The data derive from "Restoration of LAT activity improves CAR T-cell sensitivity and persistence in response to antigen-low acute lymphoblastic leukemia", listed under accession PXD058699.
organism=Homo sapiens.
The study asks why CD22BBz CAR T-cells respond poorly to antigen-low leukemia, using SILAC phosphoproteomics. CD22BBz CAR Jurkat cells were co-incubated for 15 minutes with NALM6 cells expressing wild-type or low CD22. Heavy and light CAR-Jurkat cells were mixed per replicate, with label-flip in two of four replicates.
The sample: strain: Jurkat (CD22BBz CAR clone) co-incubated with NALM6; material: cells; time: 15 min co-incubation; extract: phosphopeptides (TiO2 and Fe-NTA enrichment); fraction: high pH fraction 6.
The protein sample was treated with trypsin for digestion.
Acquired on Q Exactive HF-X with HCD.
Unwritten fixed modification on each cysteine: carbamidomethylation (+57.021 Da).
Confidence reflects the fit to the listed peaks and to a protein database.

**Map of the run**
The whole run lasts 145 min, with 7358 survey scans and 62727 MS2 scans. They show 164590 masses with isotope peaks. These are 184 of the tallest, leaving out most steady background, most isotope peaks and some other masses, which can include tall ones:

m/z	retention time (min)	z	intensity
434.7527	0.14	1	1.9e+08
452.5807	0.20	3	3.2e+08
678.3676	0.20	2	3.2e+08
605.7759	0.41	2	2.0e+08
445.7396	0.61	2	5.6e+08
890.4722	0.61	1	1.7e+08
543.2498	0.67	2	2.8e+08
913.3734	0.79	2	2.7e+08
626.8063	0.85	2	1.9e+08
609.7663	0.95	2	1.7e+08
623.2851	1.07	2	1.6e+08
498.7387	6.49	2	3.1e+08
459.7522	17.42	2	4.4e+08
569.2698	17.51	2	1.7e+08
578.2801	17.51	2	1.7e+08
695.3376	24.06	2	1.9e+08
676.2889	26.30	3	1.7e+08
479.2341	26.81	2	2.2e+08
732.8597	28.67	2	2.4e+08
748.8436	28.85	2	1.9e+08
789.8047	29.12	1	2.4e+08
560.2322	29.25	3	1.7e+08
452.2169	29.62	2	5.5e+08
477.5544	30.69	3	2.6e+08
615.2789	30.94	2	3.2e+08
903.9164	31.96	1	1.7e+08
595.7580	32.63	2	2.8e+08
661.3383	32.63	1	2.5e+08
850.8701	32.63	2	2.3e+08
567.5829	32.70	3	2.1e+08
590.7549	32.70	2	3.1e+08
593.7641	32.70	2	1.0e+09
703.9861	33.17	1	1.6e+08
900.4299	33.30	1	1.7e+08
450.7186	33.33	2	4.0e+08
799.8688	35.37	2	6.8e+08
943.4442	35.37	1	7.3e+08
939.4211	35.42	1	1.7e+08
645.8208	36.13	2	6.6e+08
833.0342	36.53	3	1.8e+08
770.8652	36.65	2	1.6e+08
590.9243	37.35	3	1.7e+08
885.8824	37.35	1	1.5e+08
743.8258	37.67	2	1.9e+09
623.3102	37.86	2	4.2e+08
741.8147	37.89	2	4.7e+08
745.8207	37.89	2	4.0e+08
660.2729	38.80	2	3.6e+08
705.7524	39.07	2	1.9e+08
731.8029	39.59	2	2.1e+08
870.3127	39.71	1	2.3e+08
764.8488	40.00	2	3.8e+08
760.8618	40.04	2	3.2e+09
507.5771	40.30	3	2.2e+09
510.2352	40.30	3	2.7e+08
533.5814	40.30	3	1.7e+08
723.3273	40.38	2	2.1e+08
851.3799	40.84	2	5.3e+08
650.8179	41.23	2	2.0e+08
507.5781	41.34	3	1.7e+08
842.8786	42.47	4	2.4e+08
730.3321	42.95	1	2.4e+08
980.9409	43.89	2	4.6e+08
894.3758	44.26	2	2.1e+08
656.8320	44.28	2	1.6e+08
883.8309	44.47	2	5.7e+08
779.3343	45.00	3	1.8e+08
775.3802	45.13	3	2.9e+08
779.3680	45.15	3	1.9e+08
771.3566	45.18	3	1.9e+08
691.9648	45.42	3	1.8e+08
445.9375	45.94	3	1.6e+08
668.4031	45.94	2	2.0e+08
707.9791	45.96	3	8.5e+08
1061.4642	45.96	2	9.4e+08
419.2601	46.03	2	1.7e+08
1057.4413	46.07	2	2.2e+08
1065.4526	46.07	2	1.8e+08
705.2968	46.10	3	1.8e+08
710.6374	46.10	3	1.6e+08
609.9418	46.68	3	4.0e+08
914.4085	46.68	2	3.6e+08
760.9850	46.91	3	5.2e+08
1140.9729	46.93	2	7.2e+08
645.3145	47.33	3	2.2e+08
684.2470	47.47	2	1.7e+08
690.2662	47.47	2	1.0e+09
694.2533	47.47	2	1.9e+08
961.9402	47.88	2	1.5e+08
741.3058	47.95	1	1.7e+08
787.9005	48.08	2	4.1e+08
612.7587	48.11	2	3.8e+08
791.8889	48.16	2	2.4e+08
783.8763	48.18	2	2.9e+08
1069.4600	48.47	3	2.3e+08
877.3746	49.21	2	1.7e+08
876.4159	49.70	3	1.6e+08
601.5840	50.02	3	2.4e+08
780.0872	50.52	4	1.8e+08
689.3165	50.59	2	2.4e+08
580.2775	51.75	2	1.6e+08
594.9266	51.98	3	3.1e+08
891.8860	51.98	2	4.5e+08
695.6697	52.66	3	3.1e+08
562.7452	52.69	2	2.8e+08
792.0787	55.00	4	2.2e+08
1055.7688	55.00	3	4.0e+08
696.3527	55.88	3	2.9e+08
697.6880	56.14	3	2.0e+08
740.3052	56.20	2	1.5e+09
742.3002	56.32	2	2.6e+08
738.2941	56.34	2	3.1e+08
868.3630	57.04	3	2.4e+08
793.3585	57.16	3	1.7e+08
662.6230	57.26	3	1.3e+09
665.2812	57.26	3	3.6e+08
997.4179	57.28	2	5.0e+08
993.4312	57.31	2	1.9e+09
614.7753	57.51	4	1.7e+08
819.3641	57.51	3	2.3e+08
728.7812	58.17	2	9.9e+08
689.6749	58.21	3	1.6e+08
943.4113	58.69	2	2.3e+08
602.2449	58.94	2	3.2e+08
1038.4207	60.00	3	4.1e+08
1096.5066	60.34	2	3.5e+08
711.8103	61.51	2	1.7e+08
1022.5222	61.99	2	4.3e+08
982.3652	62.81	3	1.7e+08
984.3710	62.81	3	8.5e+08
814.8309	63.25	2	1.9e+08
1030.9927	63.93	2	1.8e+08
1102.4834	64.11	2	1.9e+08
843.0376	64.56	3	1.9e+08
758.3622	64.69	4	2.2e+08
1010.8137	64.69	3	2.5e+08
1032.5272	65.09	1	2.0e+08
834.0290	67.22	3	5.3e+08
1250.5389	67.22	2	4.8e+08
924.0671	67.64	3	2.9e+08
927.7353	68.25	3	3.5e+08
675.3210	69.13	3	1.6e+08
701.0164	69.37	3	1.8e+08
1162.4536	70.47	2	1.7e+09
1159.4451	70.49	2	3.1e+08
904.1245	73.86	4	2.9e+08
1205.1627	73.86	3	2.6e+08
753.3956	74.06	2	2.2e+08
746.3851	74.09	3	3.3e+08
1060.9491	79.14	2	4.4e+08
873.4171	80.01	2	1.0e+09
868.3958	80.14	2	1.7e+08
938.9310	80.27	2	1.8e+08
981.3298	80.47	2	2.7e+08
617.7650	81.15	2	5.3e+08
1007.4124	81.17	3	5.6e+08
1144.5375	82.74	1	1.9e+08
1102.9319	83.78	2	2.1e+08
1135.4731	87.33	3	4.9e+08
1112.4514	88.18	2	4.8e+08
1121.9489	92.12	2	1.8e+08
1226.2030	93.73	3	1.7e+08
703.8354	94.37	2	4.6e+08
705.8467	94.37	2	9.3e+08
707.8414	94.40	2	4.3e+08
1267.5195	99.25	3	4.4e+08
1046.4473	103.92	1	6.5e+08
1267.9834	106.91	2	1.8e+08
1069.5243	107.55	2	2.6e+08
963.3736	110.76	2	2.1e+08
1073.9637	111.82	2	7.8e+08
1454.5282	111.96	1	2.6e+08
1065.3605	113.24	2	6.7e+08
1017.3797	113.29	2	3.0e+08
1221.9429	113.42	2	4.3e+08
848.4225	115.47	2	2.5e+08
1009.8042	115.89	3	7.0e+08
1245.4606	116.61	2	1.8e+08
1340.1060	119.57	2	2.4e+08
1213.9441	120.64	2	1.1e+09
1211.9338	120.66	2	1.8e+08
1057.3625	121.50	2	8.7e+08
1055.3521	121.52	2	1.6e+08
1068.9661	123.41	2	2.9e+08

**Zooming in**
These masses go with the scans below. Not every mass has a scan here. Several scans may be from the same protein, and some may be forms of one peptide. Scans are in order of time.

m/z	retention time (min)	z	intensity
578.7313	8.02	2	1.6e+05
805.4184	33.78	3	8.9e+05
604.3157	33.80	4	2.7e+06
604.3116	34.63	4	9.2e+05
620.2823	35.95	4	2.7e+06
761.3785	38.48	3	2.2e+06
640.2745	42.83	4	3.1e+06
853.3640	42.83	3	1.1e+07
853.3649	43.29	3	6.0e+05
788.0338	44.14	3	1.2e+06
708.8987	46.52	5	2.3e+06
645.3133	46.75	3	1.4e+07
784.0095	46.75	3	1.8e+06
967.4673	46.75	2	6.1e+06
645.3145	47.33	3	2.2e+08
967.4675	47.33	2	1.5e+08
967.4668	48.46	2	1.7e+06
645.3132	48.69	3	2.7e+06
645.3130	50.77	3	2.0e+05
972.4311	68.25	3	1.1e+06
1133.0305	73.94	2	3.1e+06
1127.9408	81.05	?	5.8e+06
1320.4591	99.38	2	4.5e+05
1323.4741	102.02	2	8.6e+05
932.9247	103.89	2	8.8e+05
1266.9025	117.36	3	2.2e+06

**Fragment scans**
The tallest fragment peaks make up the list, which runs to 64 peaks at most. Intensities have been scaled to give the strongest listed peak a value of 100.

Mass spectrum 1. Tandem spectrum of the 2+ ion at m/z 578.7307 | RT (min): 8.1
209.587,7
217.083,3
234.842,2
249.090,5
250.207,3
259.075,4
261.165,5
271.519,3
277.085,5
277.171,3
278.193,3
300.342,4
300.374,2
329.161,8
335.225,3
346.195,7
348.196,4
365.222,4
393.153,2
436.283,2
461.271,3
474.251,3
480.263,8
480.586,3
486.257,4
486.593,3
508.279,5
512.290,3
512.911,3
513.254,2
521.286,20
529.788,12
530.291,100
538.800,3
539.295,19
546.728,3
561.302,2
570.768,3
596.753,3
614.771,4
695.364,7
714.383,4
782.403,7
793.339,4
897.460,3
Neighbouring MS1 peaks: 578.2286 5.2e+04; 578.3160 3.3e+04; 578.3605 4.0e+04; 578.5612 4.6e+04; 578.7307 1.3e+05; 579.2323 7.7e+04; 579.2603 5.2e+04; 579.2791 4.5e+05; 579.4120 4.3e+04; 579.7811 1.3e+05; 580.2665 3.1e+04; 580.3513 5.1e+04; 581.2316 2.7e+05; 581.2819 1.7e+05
Suggested sequence: M(+15.99)ESSFGS(+79.97)PSK(+4.03)
Conf.: uncertain
Alternatives: M(+15.99)ESS(+79.97)FGSPSK(+4.03) [outside chance]
Annotation, taking the likeliest candidate:
- y3, 335.225
- y7, 793.339
- b2, 277.085
- y5-98, 461.271
- y7-98, 695.364
- y8-98, 782.403
- b2-18, 259.075
- a2, 249.090
- prec-64^2+, 546.728

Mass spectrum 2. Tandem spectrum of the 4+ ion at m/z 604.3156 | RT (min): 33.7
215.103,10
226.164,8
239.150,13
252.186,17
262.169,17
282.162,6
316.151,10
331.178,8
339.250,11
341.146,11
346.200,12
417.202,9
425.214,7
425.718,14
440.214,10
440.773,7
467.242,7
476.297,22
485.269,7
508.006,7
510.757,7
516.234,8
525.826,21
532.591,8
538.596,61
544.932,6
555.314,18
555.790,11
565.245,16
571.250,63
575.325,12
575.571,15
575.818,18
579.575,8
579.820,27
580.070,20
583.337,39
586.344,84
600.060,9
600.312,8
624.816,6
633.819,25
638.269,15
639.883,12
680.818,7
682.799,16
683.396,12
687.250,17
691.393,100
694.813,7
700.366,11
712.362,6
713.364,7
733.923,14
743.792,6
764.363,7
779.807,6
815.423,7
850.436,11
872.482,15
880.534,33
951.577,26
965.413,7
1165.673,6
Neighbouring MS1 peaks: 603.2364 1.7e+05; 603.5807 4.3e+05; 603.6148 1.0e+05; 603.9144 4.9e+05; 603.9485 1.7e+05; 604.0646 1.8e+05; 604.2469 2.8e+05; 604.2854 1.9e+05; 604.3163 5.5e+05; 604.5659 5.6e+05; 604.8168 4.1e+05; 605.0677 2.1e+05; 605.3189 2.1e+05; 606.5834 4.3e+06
Suggested sequence: K(+4.03)ES(+79.97)K(+4.03)EEETSIDVAGK(+4.03)PNEVTK(+4.03)
Conf.: secure
Annotation:
- y2, 252.186
- y6, 691.393
- y6^2+, 346.200
- y8, 880.534
- y8^2+, 440.773
- y9, 951.577
- y9^2+, 476.297
- y10^2+, 525.826
- y11, 1165.673
- y11^2+, 583.337
- y12^2+, 639.883
- y13^2+, 683.396
- y14^2+, 733.923
- b2, 262.169
- b10^3+, 417.202
- b11^2+, 682.799
- b7-98, 850.436
- b7-98^2+, 425.718
- b8-18^2+, 516.234
- b11-98^2+, 633.819
- prec-98^4+, 579.820
- prec-17^4+, 600.060
- int. DV, 215.103
- int. SID, 316.151
- int. PNE, 341.146
- int. PNEV, 440.214
- prec-98^4+ M+1, 580.070
- prec-17^4+ M+1, 600.312

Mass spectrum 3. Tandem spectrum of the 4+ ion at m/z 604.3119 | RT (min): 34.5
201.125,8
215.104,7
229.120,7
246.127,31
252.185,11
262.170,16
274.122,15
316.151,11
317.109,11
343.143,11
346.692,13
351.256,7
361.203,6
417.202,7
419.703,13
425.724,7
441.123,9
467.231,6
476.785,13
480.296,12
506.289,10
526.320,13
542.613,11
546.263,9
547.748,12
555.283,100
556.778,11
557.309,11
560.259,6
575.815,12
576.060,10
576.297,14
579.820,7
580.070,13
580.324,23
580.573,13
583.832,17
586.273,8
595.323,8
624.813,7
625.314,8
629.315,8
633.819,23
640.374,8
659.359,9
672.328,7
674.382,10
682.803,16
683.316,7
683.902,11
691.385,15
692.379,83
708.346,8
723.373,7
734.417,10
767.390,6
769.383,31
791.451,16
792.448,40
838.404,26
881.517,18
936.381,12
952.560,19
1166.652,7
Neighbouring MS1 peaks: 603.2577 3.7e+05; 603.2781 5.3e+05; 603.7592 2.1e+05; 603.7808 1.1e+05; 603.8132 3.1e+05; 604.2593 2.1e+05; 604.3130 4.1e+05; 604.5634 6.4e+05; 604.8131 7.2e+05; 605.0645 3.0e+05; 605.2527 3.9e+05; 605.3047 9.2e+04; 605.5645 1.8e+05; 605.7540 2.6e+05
Suggested sequence: K(+4.03)ES(+79.97)K(+4.03)EEETSIDVAGK(+4.03)PNEVTK(+4.03)
Conf.: uncertain
Alternatives: K(+4.03)ESK(+4.03)EEETS(+79.97)IDVAGK(+4.03)PNEVTK(+4.03) [outside chance]
Annotation, taking the likeliest candidate:
- y2, 252.185
- y3, 351.256
- y4, 480.296
- y6, 691.385
- b2, 262.170
- b10^3+, 417.202
- b11^2+, 682.803
- y13-18^2+, 674.382
- b5-18, 672.328
- b6-98^2+, 361.203
- b7-98^2+, 425.724
- b10-98^2+, 576.297
- b11-98^2+, 633.819
- prec-98^4+, 579.820
- prec-98^4+ M+1, 580.070
- prec-98^4+ M+2, 580.324
- prec-98^4+ M+3, 580.573

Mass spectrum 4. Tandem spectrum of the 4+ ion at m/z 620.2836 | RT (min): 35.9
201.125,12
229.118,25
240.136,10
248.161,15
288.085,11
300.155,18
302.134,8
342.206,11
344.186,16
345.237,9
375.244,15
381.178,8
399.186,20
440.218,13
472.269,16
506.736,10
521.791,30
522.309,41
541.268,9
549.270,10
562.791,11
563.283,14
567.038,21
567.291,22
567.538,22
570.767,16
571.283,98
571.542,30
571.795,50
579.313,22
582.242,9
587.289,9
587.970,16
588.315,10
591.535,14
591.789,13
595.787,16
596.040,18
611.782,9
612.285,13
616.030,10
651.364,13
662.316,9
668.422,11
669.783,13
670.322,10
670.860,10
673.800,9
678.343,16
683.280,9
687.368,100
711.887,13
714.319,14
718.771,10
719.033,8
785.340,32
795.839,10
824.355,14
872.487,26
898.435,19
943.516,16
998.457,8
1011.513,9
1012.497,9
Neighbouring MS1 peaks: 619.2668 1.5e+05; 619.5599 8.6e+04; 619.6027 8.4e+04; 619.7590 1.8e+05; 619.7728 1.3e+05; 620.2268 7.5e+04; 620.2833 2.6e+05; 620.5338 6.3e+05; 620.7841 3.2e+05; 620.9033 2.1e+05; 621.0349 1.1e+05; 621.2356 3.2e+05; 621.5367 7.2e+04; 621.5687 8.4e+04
Suggested sequence: KESKEEET(+79.97)S(+79.97)IDVAGKPNEVTK
Conf.: outside chance
Alternatives: KES(+79.97)KEEETS(+79.97)IDVAGKPNEVTK [outside chance]; KES(+79.97)KEEET(+79.97)SIDVAGKPNEVTK [outside chance]
Annotation, taking the likeliest candidate:
- y2, 248.161
- y6, 687.368
- y6^2+, 344.186
- y8, 872.487
- y9, 943.516
- y9^2+, 472.269
- y10^2+, 521.791
- y11^2+, 579.313
- b11^2+, 718.771
- b2-18, 240.136
- b6-17, 714.319
- b11-98^2+, 669.783
- prec-98^4+, 595.787
- prec-17^4+, 616.030
- int. PNEV, 440.218
- prec-98^4+ M+1, 596.040

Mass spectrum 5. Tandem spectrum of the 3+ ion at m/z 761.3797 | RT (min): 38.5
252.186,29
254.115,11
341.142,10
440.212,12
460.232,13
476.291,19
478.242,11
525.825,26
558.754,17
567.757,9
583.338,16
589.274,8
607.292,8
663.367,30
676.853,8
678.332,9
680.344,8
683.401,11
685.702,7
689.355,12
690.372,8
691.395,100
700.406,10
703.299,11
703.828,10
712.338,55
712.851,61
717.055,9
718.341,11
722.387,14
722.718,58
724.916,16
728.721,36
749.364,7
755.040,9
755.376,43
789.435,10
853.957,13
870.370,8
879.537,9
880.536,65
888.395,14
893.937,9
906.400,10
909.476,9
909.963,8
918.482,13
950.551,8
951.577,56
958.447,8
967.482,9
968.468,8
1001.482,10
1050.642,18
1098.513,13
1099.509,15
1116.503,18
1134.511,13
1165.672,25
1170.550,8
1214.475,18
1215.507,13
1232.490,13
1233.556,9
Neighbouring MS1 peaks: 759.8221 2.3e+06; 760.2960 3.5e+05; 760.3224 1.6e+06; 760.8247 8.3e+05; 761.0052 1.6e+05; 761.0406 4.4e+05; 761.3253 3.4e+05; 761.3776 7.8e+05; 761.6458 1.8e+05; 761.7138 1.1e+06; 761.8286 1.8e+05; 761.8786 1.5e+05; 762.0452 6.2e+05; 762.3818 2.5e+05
Against scan 2, the neutral mass is about 132.12 Da lighter. Shared peaks include scan 2's y6, y8, y9, y9^2+, y10^2+, y11, y11^2+ and y13^2+.
Suggested sequence: ESK(+4.03)EEET(+79.97)SIDVAGK(+4.03)PNEVTK(+4.03)
Conf.: favoured
Alternatives: ESK(+4.03)EEETS(+79.97)IDVAGK(+4.03)PNEVTK(+4.03) [outside chance]
Annotation, taking the likeliest candidate:
- y2, 252.186
- y6, 691.395
- y8, 880.536
- y9, 951.577
- y9^2+, 476.291
- y10, 1050.642
- y10^2+, 525.825
- y11, 1165.672
- y11^2+, 583.338
- y13^2+, 683.401
- y18^3+, 689.355
- b4, 478.242
- b5, 607.292
- b10, 1232.490
- y14-98^2+, 724.916
- y15-98^2+, 789.435
- y16-98^2+, 853.957
- y16-18^2+, 893.937
- y17-98^2+, 918.482
- b4-18, 460.232
- b5-18, 589.274
- b8-98, 906.400
- b10-98, 1134.511
- b10-18, 1214.475
- b10-98^2+, 567.757
- prec-98^3+, 728.721
- prec-18^3+, 755.376
- int. PNEV, 440.212

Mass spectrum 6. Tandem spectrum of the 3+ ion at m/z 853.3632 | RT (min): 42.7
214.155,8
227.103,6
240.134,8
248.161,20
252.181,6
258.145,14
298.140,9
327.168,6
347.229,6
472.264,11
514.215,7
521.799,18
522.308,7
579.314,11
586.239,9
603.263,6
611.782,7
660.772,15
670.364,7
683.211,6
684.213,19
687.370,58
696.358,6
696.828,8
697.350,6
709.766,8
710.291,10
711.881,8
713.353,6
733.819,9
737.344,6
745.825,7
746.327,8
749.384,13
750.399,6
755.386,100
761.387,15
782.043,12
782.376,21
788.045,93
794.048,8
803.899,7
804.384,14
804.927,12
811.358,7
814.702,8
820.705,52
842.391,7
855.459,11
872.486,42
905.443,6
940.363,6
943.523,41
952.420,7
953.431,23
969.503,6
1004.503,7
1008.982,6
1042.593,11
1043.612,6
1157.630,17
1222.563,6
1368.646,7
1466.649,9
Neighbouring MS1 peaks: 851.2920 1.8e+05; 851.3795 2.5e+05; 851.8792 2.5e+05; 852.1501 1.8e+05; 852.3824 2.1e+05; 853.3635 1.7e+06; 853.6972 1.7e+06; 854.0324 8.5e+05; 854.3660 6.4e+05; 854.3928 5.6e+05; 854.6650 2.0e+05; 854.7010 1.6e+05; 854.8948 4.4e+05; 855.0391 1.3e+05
Suggested sequence: KES(+79.97)KEEET(+79.97)S(+79.97)IDVAGKPNEVTK
Conf.: probable
Annotation:
- y2, 248.161
- y3, 347.229
- y6, 687.370
- y8, 872.486
- y9, 943.523
- y9^2+, 472.264
- y10, 1042.593
- y10^2+, 521.799
- y11, 1157.630
- y11^2+, 579.314
- b2, 258.145
- b7, 940.363
- y8-17, 855.459
- y13-98^2+, 670.364
- b2-18, 240.134
- b3-98, 327.168
- b6-98, 713.353
- b7-98, 842.391
- b11-98^2+, 709.766
- prec-98^3+, 820.705

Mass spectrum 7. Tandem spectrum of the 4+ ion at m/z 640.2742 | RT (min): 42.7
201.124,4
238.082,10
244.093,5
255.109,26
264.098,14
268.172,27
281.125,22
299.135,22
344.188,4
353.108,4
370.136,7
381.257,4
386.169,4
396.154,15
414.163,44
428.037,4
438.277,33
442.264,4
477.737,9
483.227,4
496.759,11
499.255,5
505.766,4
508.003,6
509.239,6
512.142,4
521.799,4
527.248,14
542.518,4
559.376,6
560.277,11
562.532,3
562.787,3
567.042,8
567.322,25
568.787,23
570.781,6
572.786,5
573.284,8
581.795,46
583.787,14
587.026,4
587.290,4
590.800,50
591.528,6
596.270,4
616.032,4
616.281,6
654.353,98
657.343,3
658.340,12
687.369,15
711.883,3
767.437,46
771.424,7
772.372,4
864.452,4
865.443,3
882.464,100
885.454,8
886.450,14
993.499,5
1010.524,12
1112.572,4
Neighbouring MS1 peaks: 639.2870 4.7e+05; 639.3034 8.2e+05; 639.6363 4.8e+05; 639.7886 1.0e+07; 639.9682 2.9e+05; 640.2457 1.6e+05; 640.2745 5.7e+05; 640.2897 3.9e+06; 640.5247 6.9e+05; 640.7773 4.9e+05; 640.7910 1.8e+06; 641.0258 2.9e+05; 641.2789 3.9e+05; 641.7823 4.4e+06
Suggested sequence: unassigned

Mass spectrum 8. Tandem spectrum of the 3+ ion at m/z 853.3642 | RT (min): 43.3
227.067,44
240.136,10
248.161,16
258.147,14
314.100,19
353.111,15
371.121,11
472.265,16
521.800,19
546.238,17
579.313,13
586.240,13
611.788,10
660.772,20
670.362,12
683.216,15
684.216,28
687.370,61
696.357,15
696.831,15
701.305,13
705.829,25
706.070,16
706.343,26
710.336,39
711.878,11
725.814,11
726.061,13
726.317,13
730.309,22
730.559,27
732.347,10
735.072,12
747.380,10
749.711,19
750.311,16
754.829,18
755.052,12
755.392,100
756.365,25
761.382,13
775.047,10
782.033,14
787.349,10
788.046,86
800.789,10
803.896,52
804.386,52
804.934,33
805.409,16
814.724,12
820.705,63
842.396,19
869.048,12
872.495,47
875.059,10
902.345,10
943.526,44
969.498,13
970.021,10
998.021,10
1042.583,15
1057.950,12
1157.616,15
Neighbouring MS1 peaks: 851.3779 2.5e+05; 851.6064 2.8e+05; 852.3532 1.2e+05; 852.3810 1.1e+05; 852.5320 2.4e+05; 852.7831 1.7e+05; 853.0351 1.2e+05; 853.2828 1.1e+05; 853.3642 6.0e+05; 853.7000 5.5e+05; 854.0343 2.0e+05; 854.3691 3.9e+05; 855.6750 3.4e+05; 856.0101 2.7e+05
The same precursor as scan 6. The peaks in common include that scan's y6, y8, y9, y9^2+, y10, y10^2+, y11 and y11^2+.
Suggested sequence: KES(+79.97)KEEET(+79.97)S(+79.97)IDVAGKPNEVTK
Conf.: favoured
Annotation:
- y2, 248.161
- y6, 687.370
- y8, 872.495
- y9, 943.526
- y9^2+, 472.265
- y10, 1042.583
- y10^2+, 521.800
- y11, 1157.616
- y11^2+, 579.313
- b2, 258.147
- y13-98^2+, 670.362
- b2-18, 240.136
- b7-98, 842.396
- prec-98^3+, 820.705

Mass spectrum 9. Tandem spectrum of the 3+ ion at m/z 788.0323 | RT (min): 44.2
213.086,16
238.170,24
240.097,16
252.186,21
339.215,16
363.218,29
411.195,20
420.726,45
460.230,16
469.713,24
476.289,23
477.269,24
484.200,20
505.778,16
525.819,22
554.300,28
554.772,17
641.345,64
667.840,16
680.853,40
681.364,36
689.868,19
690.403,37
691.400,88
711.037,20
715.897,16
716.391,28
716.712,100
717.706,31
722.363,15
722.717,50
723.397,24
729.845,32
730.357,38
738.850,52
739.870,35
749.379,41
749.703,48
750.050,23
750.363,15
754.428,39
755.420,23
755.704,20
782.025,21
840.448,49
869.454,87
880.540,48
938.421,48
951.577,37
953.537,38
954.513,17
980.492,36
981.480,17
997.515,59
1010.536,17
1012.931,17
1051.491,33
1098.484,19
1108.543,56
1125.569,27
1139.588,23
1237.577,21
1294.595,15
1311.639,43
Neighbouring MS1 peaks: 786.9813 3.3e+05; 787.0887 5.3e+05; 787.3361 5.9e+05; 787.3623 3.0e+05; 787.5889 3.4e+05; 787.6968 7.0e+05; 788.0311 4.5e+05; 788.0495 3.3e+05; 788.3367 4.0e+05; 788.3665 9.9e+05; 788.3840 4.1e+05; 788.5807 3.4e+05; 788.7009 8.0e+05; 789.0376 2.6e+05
Suggested sequence: ES(+79.97)K(+4.03)EEETS(+79.97)IDVAGK(+4.03)PNEVTK(+4.03)
Conf.: outside chance
Alternatives: ESK(+4.03)EEET(+79.97)S(+79.97)IDVAGK(+4.03)PNEVTK(+4.03) [outside chance]; ES(+79.97)K(+4.03)EEET(+79.97)SIDVAGK(+4.03)PNEVTK(+4.03) [outside chance]
Annotation, taking the likeliest candidate:
- y2, 252.186
- y6, 691.400
- y8, 880.540
- y9, 951.577
- y9^2+, 476.289
- y10^2+, 525.819
- b4-98, 460.230
- prec-18^3+, 782.025

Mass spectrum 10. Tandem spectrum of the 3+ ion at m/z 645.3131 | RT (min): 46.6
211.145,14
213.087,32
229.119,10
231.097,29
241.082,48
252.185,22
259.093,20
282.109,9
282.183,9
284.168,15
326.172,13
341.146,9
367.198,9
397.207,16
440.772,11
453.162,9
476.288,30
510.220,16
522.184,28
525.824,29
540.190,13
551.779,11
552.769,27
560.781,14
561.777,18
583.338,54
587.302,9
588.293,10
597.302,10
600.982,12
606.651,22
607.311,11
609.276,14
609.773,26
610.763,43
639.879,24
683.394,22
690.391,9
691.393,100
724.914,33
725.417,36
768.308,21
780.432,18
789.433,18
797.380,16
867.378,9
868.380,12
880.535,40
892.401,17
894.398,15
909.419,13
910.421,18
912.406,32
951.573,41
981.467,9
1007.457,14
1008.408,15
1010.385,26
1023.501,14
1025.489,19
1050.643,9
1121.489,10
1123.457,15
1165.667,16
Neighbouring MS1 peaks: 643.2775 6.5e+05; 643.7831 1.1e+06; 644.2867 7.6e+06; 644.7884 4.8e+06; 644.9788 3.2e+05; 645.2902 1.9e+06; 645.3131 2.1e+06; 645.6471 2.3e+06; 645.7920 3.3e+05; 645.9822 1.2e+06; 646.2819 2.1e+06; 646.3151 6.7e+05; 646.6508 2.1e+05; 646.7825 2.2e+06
Compared with scan 2, the neutral mass is about 480.32 Da lighter. Shared peaks include that scan's y8^2+, y9, y9^2+, y10^2+, y11, y11^2+, y12^2+ and y13^2+.
Suggested sequence: EEET(+79.97)SIDVAGK(+4.03)PNEVTK(+4.03)
Conf.: probable
Alternatives: EEETS(+79.97)IDVAGK(+4.03)PNEVTK(+4.03) [outside chance]
Annotation, taking the likeliest candidate:
- y2, 252.185
- y6, 691.393
- y8, 880.535
- y8^2+, 440.772
- y9, 951.573
- y9^2+, 476.288
- y10, 1050.643
- y10^2+, 525.824
- y11, 1165.667
- y11^2+, 583.338
- y12^2+, 639.879
- y13^2+, 683.394
- b2, 259.093
- b16^2+, 892.401
- y14-98^2+, 724.914
- y15-98^2+, 789.433
- b2-18, 241.082
- a2, 231.097
- int. ID, 229.119
- int. PNE, 341.146
- y14-98^2+ M+1, 725.417

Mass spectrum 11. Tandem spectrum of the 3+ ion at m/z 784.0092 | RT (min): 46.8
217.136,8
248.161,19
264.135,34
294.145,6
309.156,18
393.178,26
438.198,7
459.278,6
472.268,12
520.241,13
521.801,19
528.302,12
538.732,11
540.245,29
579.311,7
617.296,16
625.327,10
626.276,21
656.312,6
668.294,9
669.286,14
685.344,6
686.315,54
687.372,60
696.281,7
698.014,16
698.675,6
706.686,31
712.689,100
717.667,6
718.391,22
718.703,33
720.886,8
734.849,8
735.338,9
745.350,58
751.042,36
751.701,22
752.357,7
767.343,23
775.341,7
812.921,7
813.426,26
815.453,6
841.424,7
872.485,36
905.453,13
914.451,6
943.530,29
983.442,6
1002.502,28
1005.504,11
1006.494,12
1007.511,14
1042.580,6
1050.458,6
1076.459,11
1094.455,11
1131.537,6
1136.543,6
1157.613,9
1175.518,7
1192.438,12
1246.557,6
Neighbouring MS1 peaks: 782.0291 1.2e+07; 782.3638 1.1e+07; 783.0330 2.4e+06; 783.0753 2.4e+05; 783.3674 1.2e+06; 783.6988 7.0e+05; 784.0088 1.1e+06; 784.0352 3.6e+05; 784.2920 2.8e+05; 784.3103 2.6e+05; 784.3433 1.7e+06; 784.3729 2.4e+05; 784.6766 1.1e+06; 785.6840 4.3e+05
Relative to scan 6, this peptide measures about 208.06 Da lighter. Recurring here: that scan's y6, y8, y9, y9^2+, y10, y10^2+, y11 and y11^2+.
Suggested sequence: ES(+79.97)KEEETS(+79.97)IDVAGKPNEVTK
Conf.: uncertain
Alternatives: ES(+79.97)KEEET(+79.97)SIDVAGKPNEVTK [outside chance]
Annotation, taking the likeliest candidate:
- y2, 248.161
- y6, 687.372
- y7, 815.453
- y8, 872.485
- y9, 943.530
- y9^2+, 472.268
- y10, 1042.580
- y10^2+, 521.801
- y11, 1157.613
- y11^2+, 579.311
- y14-98^2+, 720.886
- y17-98^2+, 914.451
- prec^2+, 1175.518

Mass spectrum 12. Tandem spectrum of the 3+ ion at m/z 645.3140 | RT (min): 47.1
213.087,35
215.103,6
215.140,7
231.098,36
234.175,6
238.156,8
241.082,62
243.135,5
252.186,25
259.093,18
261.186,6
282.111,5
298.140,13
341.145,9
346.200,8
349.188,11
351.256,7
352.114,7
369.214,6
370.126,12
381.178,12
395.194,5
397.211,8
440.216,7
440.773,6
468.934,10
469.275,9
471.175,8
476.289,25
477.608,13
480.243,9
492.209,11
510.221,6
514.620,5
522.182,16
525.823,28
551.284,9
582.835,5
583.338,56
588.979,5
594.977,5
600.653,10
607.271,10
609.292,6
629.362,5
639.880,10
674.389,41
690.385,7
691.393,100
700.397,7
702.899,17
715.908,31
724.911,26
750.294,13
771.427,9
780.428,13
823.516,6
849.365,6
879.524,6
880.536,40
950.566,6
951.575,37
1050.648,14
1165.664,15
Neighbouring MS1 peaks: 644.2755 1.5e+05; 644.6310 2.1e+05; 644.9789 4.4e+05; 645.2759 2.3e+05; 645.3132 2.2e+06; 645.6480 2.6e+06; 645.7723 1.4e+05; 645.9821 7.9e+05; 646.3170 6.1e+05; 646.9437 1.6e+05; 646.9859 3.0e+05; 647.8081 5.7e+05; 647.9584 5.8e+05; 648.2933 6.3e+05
Same precursor as scan 10 and at about the same time. A modification may sit on another residue here, which would move the fragments between the two sites. Shared peaks include that scan's y8^2+, y9, y9^2+, y10, y10^2+, y11, y11^2+ and y12^2+.
Suggested sequence: EEETS(+79.97)IDVAGK(+4.03)PNEVTK(+4.03)
Conf.: probable
Annotation:
- y2, 252.186
- y3, 351.256
- y6, 691.393
- y6^2+, 346.200
- y7, 823.516
- y8, 880.536
- y8^2+, 440.773
- y9, 951.575
- y9^2+, 476.289
- y10, 1050.648
- y10^2+, 525.823
- y11, 1165.664
- y11^2+, 583.338
- y12^2+, 639.880
- b2, 259.093
- y2-18, 234.175
- y13-98^2+, 674.389
- y14-98^2+, 724.911
- b2-18, 241.082
- b3-18, 370.126
- b4-18, 471.175
- a2, 231.098
- int. DV, 215.103
- int. AGK(+4.03), 261.186
- int. PNE, 341.145
- int. PNEV, 440.216

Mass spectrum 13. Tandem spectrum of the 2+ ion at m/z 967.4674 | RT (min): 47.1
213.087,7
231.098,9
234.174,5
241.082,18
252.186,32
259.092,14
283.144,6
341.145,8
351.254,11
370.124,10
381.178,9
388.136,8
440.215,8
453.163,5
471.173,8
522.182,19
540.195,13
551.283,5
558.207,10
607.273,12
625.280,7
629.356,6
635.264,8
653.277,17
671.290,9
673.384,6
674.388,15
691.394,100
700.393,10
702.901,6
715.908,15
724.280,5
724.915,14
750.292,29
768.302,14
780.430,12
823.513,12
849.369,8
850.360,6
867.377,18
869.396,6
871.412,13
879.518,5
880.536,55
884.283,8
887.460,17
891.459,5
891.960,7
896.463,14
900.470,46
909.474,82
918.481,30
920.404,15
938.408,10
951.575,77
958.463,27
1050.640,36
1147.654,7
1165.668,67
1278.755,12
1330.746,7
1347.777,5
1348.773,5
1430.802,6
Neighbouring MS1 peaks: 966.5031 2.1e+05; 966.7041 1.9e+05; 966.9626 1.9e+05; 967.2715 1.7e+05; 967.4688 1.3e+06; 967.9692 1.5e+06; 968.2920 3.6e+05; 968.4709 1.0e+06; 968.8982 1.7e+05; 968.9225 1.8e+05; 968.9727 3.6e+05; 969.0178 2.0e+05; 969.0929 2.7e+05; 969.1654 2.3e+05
Same neutral mass as scan 12, at another charge and at about the same time. Recurring here: that scan's y2, y3, y6, y7, y8, y9, y10 and y11.
Suggested sequence: EEETS(+79.97)IDVAGK(+4.03)PNEVTK(+4.03)
Conf.: probable
Annotation:
- y2, 252.186
- y3, 351.254
- y6, 691.394
- y7, 823.513
- y8, 880.536
- y9, 951.575
- y10, 1050.640
- y11, 1165.668
- y12, 1278.755
- b2, 259.092
- b3, 388.136
- y2-18, 234.174
- y6-18, 673.384
- y11-18, 1147.654
- y13-98, 1347.777
- y13-98^2+, 674.388
- y14-98^2+, 724.915
- b2-18, 241.082
- b3-18, 370.124
- b4-18, 471.173
- b5-98, 558.207
- b6-98, 671.290
- a2, 231.098
- prec-98^2+, 918.481
- prec-18^2+, 958.463
- int. PNE, 341.145
- int. PNEV, 440.215
- y13-98 M+1, 1348.773

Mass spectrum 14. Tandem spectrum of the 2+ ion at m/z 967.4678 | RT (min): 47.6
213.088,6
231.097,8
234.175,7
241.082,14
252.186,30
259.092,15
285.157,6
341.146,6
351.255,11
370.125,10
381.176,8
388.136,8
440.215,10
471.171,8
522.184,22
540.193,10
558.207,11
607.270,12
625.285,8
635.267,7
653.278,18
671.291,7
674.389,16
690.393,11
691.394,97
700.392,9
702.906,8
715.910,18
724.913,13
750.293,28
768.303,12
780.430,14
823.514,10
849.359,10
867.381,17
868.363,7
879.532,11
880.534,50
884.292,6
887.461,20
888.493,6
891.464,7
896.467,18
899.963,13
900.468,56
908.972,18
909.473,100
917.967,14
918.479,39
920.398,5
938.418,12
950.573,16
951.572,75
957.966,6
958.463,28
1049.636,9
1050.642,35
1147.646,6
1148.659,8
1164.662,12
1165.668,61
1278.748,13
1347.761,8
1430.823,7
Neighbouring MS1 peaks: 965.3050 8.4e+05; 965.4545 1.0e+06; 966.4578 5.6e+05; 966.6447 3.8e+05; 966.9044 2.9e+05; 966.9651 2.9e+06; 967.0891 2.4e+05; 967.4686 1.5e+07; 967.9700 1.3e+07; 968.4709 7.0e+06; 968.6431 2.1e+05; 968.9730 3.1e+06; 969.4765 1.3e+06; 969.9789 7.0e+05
Same precursor as scan 13 and at about the same time. Recurring here: scan 13's y3, y6, y7, y8, y9, y10, y11 and y12.
Suggested sequence: EEETS(+79.97)IDVAGK(+4.03)PNEVTK(+4.03)
Conf.: probable
Annotation:
- y2, 252.186
- y3, 351.255
- y6, 691.394
- y7, 823.514
- y8, 880.534
- y9, 951.572
- y10, 1050.642
- y11, 1165.668
- y12, 1278.748
- b2, 259.092
- b3, 388.136
- b7, 884.292
- y2-18, 234.175
- y13-98, 1347.761
- y13-98^2+, 674.389
- y14-98^2+, 724.913
- b2-18, 241.082
- b3-18, 370.125
- b4-18, 471.171
- b5-98, 558.207
- b6-98, 671.291
- a2, 231.097
- prec-98^2+, 918.479
- prec-18^2+, 958.463
- int. PNE, 341.146
- int. PNEV, 440.215

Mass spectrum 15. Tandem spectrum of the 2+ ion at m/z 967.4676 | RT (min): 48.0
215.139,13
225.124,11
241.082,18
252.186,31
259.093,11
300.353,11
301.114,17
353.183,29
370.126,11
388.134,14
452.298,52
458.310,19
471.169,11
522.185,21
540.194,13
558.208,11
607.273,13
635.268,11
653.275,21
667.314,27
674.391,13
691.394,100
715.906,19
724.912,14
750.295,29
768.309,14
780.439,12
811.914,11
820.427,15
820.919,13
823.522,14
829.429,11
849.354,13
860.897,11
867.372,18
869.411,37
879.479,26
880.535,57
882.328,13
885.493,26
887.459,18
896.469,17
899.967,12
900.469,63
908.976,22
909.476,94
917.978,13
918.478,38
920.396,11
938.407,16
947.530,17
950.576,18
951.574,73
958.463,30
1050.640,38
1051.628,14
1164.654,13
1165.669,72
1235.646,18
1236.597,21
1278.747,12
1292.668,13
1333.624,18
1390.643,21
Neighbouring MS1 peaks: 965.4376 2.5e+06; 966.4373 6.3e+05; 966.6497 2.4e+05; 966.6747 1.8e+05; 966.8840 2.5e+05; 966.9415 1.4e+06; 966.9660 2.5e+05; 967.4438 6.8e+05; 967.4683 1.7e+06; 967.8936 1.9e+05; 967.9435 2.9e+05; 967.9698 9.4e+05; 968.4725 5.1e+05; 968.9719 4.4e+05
Same precursor as scan 13. Shared peaks include that scan's b3, y2, y6, y8, y9, y10, y11 and y12.
Suggested sequence: EEETS(+79.97)IDVAGK(+4.03)PNEVTK(+4.03)
Conf.: probable
Alternatives: EEET(+79.97)SIDVAGK(+4.03)PNEVTK(+4.03) [outside chance]
Annotation, taking the likeliest candidate:
- y2, 252.186
- y6, 691.394
- y8, 880.535
- y9, 951.574
- y10, 1050.640
- y11, 1165.669
- y12, 1278.747
- b2, 259.093
- b3, 388.134
- y13-98^2+, 674.391
- y14-98^2+, 724.912
- b2-18, 241.082
- b3-18, 370.126
- b4-18, 471.169
- b5-98, 558.208
- prec-98^2+, 918.478
- prec-18^2+, 958.463

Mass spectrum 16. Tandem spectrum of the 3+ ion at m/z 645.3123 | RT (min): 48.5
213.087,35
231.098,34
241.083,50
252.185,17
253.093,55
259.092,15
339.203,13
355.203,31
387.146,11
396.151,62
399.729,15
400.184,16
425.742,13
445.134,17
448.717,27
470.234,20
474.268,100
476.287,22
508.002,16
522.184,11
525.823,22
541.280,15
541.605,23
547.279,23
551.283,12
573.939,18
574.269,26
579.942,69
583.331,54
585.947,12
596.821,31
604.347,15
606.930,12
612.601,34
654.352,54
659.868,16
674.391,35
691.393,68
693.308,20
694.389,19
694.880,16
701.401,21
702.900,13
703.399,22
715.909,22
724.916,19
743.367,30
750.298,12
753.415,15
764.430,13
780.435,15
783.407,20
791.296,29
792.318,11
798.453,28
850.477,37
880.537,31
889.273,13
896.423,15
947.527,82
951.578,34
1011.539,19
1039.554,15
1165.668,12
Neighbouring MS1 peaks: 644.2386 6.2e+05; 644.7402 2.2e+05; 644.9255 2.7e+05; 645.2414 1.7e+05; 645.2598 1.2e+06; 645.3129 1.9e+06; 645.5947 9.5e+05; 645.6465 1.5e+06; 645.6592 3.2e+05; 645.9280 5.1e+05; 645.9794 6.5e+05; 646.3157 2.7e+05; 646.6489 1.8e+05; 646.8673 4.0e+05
Same precursor as scan 10, but 2 min later. A modification may sit on another residue here, which would move the fragments between the two sites. Shared peaks include that scan's y2, y6, y8, y9, y9^2+, y10^2+, y11 and y11^2+.
Suggested sequence: EEETS(+79.97)IDVAGK(+4.03)PNEVTK(+4.03)
Conf.: probable
Annotation:
- y2, 252.185
- y6, 691.393
- y8, 880.537
- y9, 951.578
- y9^2+, 476.287
- y10^2+, 525.823
- y11, 1165.668
- y11^2+, 583.331
- b2, 259.092
- y13-98^2+, 674.391
- y14-98^2+, 724.916
- b2-18, 241.083
- a2, 231.098

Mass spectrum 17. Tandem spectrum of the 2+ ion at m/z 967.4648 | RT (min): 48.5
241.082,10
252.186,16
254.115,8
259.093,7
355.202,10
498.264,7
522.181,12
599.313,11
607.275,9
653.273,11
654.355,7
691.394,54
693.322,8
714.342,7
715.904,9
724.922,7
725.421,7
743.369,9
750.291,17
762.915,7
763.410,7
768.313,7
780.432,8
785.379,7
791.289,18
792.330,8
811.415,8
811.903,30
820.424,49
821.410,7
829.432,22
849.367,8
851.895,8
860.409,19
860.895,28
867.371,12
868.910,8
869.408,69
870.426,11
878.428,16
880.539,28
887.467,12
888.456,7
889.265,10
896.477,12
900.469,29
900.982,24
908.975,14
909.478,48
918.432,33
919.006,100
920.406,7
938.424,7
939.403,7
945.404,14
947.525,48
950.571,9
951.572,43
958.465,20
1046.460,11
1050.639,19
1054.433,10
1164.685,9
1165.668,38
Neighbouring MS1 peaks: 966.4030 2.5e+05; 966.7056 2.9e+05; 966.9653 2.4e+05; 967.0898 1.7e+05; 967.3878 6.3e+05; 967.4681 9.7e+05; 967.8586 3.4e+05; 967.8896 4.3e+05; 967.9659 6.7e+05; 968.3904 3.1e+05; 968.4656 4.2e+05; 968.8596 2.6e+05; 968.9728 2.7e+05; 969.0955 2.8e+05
The same neutral mass as scan 16, in a different charge state and at about the same time. A modification may sit on another residue here, which would move the fragments between the two sites. The peaks in common include that scan's b2, y2, y6, y8, y9 and y11.
Suggested sequence: EEET(+79.97)SIDVAGK(+4.03)PNEVTK(+4.03)
Conf.: uncertain
Alternatives: EEETS(+79.97)IDVAGK(+4.03)PNEVTK(+4.03) [uncertain]
Annotation, taking the likeliest candidate:
- y2, 252.186
- y6, 691.394
- y8, 880.539
- y9, 951.572
- y10, 1050.639
- y11, 1165.668
- b2, 259.093
- y14-98^2+, 724.922
- b2-18, 241.082
- prec-18^2+, 958.465
- y14-98^2+ M+1, 725.421

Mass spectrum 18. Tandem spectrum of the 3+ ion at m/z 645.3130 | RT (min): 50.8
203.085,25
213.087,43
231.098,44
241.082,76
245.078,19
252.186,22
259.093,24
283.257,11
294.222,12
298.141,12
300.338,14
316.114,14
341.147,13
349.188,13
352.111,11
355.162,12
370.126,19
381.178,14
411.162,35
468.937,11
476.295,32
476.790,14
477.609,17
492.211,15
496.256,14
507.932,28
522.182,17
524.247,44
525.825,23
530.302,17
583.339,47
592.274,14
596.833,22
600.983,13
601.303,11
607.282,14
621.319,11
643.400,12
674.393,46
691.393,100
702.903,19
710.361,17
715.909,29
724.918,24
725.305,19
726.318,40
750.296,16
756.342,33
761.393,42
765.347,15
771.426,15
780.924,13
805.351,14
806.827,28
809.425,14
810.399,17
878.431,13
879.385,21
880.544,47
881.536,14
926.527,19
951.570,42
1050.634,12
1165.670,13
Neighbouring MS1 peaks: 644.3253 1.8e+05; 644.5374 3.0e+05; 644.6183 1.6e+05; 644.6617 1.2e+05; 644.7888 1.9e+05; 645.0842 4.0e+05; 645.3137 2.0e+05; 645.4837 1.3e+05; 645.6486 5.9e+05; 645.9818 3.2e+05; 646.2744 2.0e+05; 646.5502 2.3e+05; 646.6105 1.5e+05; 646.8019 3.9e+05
Same precursor as scan 10, but 4 min later. A modification may sit on another residue here, which would move the fragments between the two sites. Recurring here: that scan's y6, y8, y9, y9^2+, y10, y10^2+, y11 and y11^2+.
Suggested sequence: EEETS(+79.97)IDVAGK(+4.03)PNEVTK(+4.03)
Conf.: probable
Annotation:
- y2, 252.186
- y6, 691.393
- y8, 880.544
- y9, 951.570
- y9^2+, 476.295
- y10, 1050.634
- y10^2+, 525.825
- y11, 1165.670
- y11^2+, 583.339
- b2, 259.093
- y13-98^2+, 674.393
- y14-98^2+, 724.918
- b2-18, 241.082
- b3-18, 370.126
- a2, 231.098
- int. PNE, 341.147

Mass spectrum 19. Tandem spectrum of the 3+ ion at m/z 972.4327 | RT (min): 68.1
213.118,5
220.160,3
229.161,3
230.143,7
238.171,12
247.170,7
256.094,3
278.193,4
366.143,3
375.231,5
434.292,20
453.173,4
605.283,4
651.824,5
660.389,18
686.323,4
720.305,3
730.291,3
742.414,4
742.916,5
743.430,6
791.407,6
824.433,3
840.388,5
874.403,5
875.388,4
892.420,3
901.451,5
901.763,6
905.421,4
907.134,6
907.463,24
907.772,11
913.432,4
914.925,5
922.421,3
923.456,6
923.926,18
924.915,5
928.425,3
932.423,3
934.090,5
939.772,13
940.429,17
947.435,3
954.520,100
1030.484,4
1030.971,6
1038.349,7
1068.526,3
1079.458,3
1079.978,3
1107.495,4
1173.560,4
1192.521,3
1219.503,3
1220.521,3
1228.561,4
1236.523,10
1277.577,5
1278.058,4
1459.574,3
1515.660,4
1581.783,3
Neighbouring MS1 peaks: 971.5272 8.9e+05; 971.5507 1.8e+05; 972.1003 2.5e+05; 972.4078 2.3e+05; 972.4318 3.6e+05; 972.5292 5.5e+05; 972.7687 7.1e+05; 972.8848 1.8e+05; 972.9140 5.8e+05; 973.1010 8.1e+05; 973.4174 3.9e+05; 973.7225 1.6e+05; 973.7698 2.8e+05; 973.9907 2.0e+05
Suggested sequence: NK(+4.03)QDDDLNCEPLS(+79.97)PHNIT(+79.97)PEPVSK(+4.03)
Conf.: secure
Annotation:
- y2, 238.171
- y4, 434.292
- y6, 660.389
- y9, 1068.526
- y11^2+, 651.824
- y14^2+, 840.388
- b2, 247.170
- b3, 375.231
- b5, 605.283
- b6, 720.305
- b8, 947.435
- b10, 1236.523
- y2-18, 220.160
- y7-98, 743.430
- y14-98, 1581.783
- y14-98^2+, 791.407
- b2-18, 229.161
- b2-17, 230.143
- b10-17, 1219.503
- b13-98, 1515.660
- b15-98^2+, 875.388
- b16-98^2+, 932.423
- b18-98^2+, 1079.458
- b20-98^2+, 1192.521
- prec-98^3+, 939.772

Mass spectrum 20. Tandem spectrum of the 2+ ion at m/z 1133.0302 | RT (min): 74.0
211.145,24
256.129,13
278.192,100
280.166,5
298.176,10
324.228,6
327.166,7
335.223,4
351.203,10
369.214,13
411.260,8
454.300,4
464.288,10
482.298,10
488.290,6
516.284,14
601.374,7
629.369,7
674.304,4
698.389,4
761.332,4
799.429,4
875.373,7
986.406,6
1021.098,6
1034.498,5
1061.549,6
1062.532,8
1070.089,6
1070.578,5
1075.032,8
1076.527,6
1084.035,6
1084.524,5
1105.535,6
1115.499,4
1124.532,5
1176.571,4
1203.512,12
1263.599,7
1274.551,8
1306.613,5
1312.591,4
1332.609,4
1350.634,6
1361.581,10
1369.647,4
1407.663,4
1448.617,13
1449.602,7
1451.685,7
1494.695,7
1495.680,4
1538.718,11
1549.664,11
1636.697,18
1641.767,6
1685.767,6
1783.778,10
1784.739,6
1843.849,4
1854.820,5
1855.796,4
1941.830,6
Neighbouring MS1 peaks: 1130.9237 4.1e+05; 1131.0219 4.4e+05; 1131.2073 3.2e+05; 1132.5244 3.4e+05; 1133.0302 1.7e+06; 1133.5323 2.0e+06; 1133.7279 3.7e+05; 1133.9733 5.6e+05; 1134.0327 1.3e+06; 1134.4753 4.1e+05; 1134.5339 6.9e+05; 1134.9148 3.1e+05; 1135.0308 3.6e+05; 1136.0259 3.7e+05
Suggested sequence: IPISAFSTSSAAEQNSNTT(+79.97)PR(+6.02)
Conf.: probable
Annotation:
- y2, 278.192
- y5, 674.304
- y6, 761.332
- y7, 875.373
- y10, 1203.512
- y11, 1274.551
- y12, 1361.581
- y13, 1448.617
- y14, 1549.664
- y15, 1636.697
- y16, 1783.778
- y17, 1854.820
- y18, 1941.830
- b2, 211.145
- b3, 324.228
- b4, 411.260
- b5, 482.298
- b6, 629.369
- y8-17, 986.406
- y9-98, 1034.498
- y10-98, 1105.535
- y11-98, 1176.571
- y12-98, 1263.599
- y13-98, 1350.634
- y14-98, 1451.685
- y15-98, 1538.718
- y18-98, 1843.849
- b5-18, 464.288
- b7-18, 698.389
- b8-18, 799.429
- a5, 454.300
- a6, 601.374
- prec-98^2+, 1084.035
- int. PIS-18, 280.166
- int. PIS, 298.176
- int. PISA, 369.214
- int. PISAF, 516.284

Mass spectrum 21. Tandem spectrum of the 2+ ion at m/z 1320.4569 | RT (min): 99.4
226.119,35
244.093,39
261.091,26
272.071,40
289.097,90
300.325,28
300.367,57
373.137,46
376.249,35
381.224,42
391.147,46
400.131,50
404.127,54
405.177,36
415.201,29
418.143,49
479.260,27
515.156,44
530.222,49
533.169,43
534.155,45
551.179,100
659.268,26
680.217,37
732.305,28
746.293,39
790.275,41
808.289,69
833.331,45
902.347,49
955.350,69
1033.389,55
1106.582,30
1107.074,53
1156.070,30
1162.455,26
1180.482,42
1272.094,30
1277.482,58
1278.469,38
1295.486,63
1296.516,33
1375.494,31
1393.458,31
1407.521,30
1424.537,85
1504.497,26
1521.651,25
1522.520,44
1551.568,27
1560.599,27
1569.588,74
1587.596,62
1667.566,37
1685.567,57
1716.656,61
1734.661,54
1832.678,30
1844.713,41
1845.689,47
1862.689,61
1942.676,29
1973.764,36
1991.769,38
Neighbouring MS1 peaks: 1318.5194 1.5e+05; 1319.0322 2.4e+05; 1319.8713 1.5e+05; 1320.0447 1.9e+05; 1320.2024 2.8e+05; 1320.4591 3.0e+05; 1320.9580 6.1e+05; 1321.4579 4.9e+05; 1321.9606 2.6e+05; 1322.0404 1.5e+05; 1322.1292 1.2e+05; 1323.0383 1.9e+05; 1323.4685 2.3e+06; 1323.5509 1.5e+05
Suggested sequence: EREDESSS(+79.97)MFDEYFQECQDE
Conf.: probable
Alternatives: EREDESS(+79.97)SMFDEYFQECQDE [outside chance]
Annotation, taking the likeliest candidate:
- y3, 391.147
- y4, 551.179
- y5, 680.217
- y6, 808.289
- y7, 955.350
- b3, 415.201
- b4, 530.222
- b5, 659.268
- b6, 746.293
- b7, 833.331
- b11, 1393.458
- b12, 1522.520
- b13, 1685.567
- y3-18, 373.137
- y4-18, 533.169
- y4-17, 534.155
- y6-18, 790.275
- b8-98, 902.347
- b9-98, 1033.389
- b11-98, 1295.486
- b12-98, 1424.537
- b12-18, 1504.497
- b13-98, 1587.596
- b13-18, 1667.566
- b14-98, 1734.661
- b15-98, 1862.689
- b15-18, 1942.676
- b16-98, 1991.769
- int. QD, 244.093
- int. CQ, 289.097
- int. QEC-18, 400.131
- int. CQD, 404.127
- int. FQE, 405.177
- int. QEC, 418.143

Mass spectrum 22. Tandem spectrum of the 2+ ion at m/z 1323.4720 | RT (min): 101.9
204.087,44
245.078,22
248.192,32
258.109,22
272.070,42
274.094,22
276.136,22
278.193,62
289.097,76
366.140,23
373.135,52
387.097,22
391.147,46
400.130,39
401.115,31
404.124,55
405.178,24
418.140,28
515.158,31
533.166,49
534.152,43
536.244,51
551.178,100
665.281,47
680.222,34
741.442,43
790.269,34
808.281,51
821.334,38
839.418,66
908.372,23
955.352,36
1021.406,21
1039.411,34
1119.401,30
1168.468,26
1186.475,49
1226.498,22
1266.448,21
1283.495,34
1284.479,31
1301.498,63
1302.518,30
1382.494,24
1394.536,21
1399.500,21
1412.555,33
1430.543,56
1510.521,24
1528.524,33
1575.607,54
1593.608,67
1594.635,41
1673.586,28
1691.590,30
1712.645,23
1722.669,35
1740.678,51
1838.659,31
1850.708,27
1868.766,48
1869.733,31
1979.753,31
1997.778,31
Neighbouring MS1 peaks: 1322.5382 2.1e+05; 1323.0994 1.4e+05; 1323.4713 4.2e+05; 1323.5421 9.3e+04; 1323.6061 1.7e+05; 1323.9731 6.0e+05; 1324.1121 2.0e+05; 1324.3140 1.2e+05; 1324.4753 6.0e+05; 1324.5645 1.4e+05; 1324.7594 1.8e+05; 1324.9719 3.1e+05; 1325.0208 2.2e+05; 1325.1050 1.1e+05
Suggested sequence: ER(+6.02)EDESS(+79.97)SMFDEYFQECQDE
Conf.: outside chance
Alternatives: ER(+6.02)EDES(+79.97)SSMFDEYFQECQDE [outside chance]; ER(+6.02)EDESSS(+79.97)MFDEYFQECQDE [outside chance]
Annotation, taking the likeliest candidate:
- y3, 391.147
- y4, 551.178
- y5, 680.222
- y6, 808.281
- y7, 955.352
- b4, 536.244
- b5, 665.281
- b11, 1399.500
- b12, 1528.524
- b13, 1691.590
- b14, 1838.659
- y2-18, 245.078
- y3-18, 373.135
- y4-18, 533.166
- y4-17, 534.152
- y6-18, 790.269
- b7-98, 821.334
- b8-98, 908.372
- b9-98, 1039.411
- b10-98, 1186.475
- b10-18, 1266.448
- b11-98, 1301.498
- b12-98, 1430.543
- b12-18, 1510.521
- b13-98, 1593.608
- b13-18, 1673.586
- b14-98, 1740.678
- b15-98, 1868.766
- b16-98, 1997.778
- b17-18^2+, 1119.401
- int. QE, 258.109
- int. FQ, 276.136
- int. CQ, 289.097
- int. QEC-18, 400.130
- int. CQD, 404.124
- int. FQE, 405.178
- int. QEC, 418.140

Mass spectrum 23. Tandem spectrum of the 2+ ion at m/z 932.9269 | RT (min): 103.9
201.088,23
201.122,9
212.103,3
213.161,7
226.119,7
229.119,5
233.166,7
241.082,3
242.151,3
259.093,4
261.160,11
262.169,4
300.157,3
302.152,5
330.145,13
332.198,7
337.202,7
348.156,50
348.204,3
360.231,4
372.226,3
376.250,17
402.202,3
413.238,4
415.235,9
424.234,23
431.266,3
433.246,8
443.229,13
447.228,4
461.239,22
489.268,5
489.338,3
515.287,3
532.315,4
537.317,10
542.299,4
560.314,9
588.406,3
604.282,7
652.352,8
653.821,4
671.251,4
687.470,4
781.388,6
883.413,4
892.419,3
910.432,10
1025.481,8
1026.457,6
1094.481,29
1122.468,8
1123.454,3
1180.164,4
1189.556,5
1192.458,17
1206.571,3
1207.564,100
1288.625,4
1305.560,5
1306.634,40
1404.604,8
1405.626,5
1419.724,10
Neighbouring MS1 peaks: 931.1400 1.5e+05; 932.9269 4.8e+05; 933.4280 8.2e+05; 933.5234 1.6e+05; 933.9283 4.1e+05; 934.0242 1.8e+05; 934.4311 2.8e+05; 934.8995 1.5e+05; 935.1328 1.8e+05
Suggested sequence: EAFLVLS(+79.97)DEEDISGEK(+4.03)
Conf.: secure
Annotation:
- y3, 337.202
- y4, 424.234
- y5, 537.317
- y6, 652.352
- y7, 781.388
- y8, 910.432
- y10, 1192.458
- y12, 1404.604
- b2, 201.088
- b3, 348.156
- b4, 461.239
- b5, 560.314
- y2-18, 262.169
- y8-18, 892.419
- y10-98, 1094.481
- y11-98, 1207.564
- y11-98^2+, 604.282
- y12-98, 1306.634
- y12-98^2+, 653.821
- y13-98, 1419.724
- b3-18, 330.145
- b4-18, 443.229
- b5-18, 542.299
- a4, 433.246
- a5, 532.315
- int. IS, 201.122
- int. LV, 213.161
- int. DI, 229.119
- int. FL-28, 233.166
- int. EE-18, 241.082
- int. EE, 259.093
- int. FL, 261.160
- int. AFL, 332.198
- int. FLV, 360.231
- int. AFLV, 431.266

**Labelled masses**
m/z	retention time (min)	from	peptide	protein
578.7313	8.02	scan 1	M(+15.99)ESSFGS(+79.97)PSK(+4.03) (only a guess)	ATF7IP, if the peptide is right
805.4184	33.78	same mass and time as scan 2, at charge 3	K(+4.03)ES(+79.97)K(+4.03)EEETSIDVAGK(+4.03)PNEVTK(+4.03)	SLC16A1
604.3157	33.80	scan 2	K(+4.03)ES(+79.97)K(+4.03)EEETSIDVAGK(+4.03)PNEVTK(+4.03)	SLC16A1
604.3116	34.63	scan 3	K(+4.03)ES(+79.97)K(+4.03)EEETSIDVAGK(+4.03)PNEVTK(+4.03) (only a guess)	SLC16A1, if the peptide is right
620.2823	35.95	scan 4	KESKEEET(+79.97)S(+79.97)IDVAGKPNEVTK (site uncertain)	SLC16A1
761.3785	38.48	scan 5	ESK(+4.03)EEET(+79.97)SIDVAGK(+4.03)PNEVTK(+4.03) (site uncertain)	SLC16A1
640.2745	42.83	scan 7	not assigned	-
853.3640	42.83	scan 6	KES(+79.97)KEEET(+79.97)S(+79.97)IDVAGKPNEVTK	SLC16A1
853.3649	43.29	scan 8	KES(+79.97)KEEET(+79.97)S(+79.97)IDVAGKPNEVTK (uncertain)	SLC16A1, if the peptide is right
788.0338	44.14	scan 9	ES(+79.97)K(+4.03)EEETS(+79.97)IDVAGK(+4.03)PNEVTK(+4.03) (only a guess)	SLC16A1, if the peptide is right
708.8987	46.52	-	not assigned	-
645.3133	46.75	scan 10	EEET(+79.97)SIDVAGK(+4.03)PNEVTK(+4.03) (site uncertain)	SLC16A1
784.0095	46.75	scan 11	ES(+79.97)KEEETS(+79.97)IDVAGKPNEVTK (site uncertain)	SLC16A1
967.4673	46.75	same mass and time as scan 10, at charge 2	EEET(+79.97)SIDVAGK(+4.03)PNEVTK(+4.03) (site uncertain)	SLC16A1
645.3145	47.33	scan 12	EEETS(+79.97)IDVAGK(+4.03)PNEVTK(+4.03)	SLC16A1
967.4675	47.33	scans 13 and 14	EEETS(+79.97)IDVAGK(+4.03)PNEVTK(+4.03)	SLC16A1
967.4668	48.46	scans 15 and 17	EEETS(+79.97)IDVAGK(+4.03)PNEVTK(+4.03) (site uncertain)	SLC16A1
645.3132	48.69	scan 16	EEETS(+79.97)IDVAGK(+4.03)PNEVTK(+4.03)	SLC16A1
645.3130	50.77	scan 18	EEETS(+79.97)IDVAGK(+4.03)PNEVTK(+4.03)	SLC16A1
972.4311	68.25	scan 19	NK(+4.03)QDDDLNCEPLS(+79.97)PHNIT(+79.97)PEPVSK(+4.03)	ATF7IP
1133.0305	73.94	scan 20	IPISAFSTSSAAEQNSNTT(+79.97)PR(+6.02)	ATF7IP
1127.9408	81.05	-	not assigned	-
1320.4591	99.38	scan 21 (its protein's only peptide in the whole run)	EREDESSS(+79.97)MFDEYFQECQDE (site uncertain)	GPN3 (rests on one peptide)
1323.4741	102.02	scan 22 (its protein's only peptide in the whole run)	ER(+6.02)EDESS(+79.97)SMFDEYFQECQDE (site uncertain)	GPN3 (rests on one peptide)
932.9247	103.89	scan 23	EAFLVLS(+79.97)DEEDISGEK(+4.03)	ATF7IP
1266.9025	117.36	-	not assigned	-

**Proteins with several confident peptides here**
- Scans 2, 4, 5, 6, 10, 11, 12, 13, 14, 15, 16, 17 and 18: 3 peptides of Monocarboxylate transporter 1 (SLC16A1, P53985). These scans cover residues 459-479 of its 500 residues. Scans 3, 8 and 9 may belong here too.
- Scans 19, 20 and 23: 3 peptides of Activating transcription factor 7-interacting protein 1 (ATF7IP, Q6VMQ6). These scans cover residues 101-124, 490-505 and 911-931 of its 1270 residues. Scan 1 may belong here too.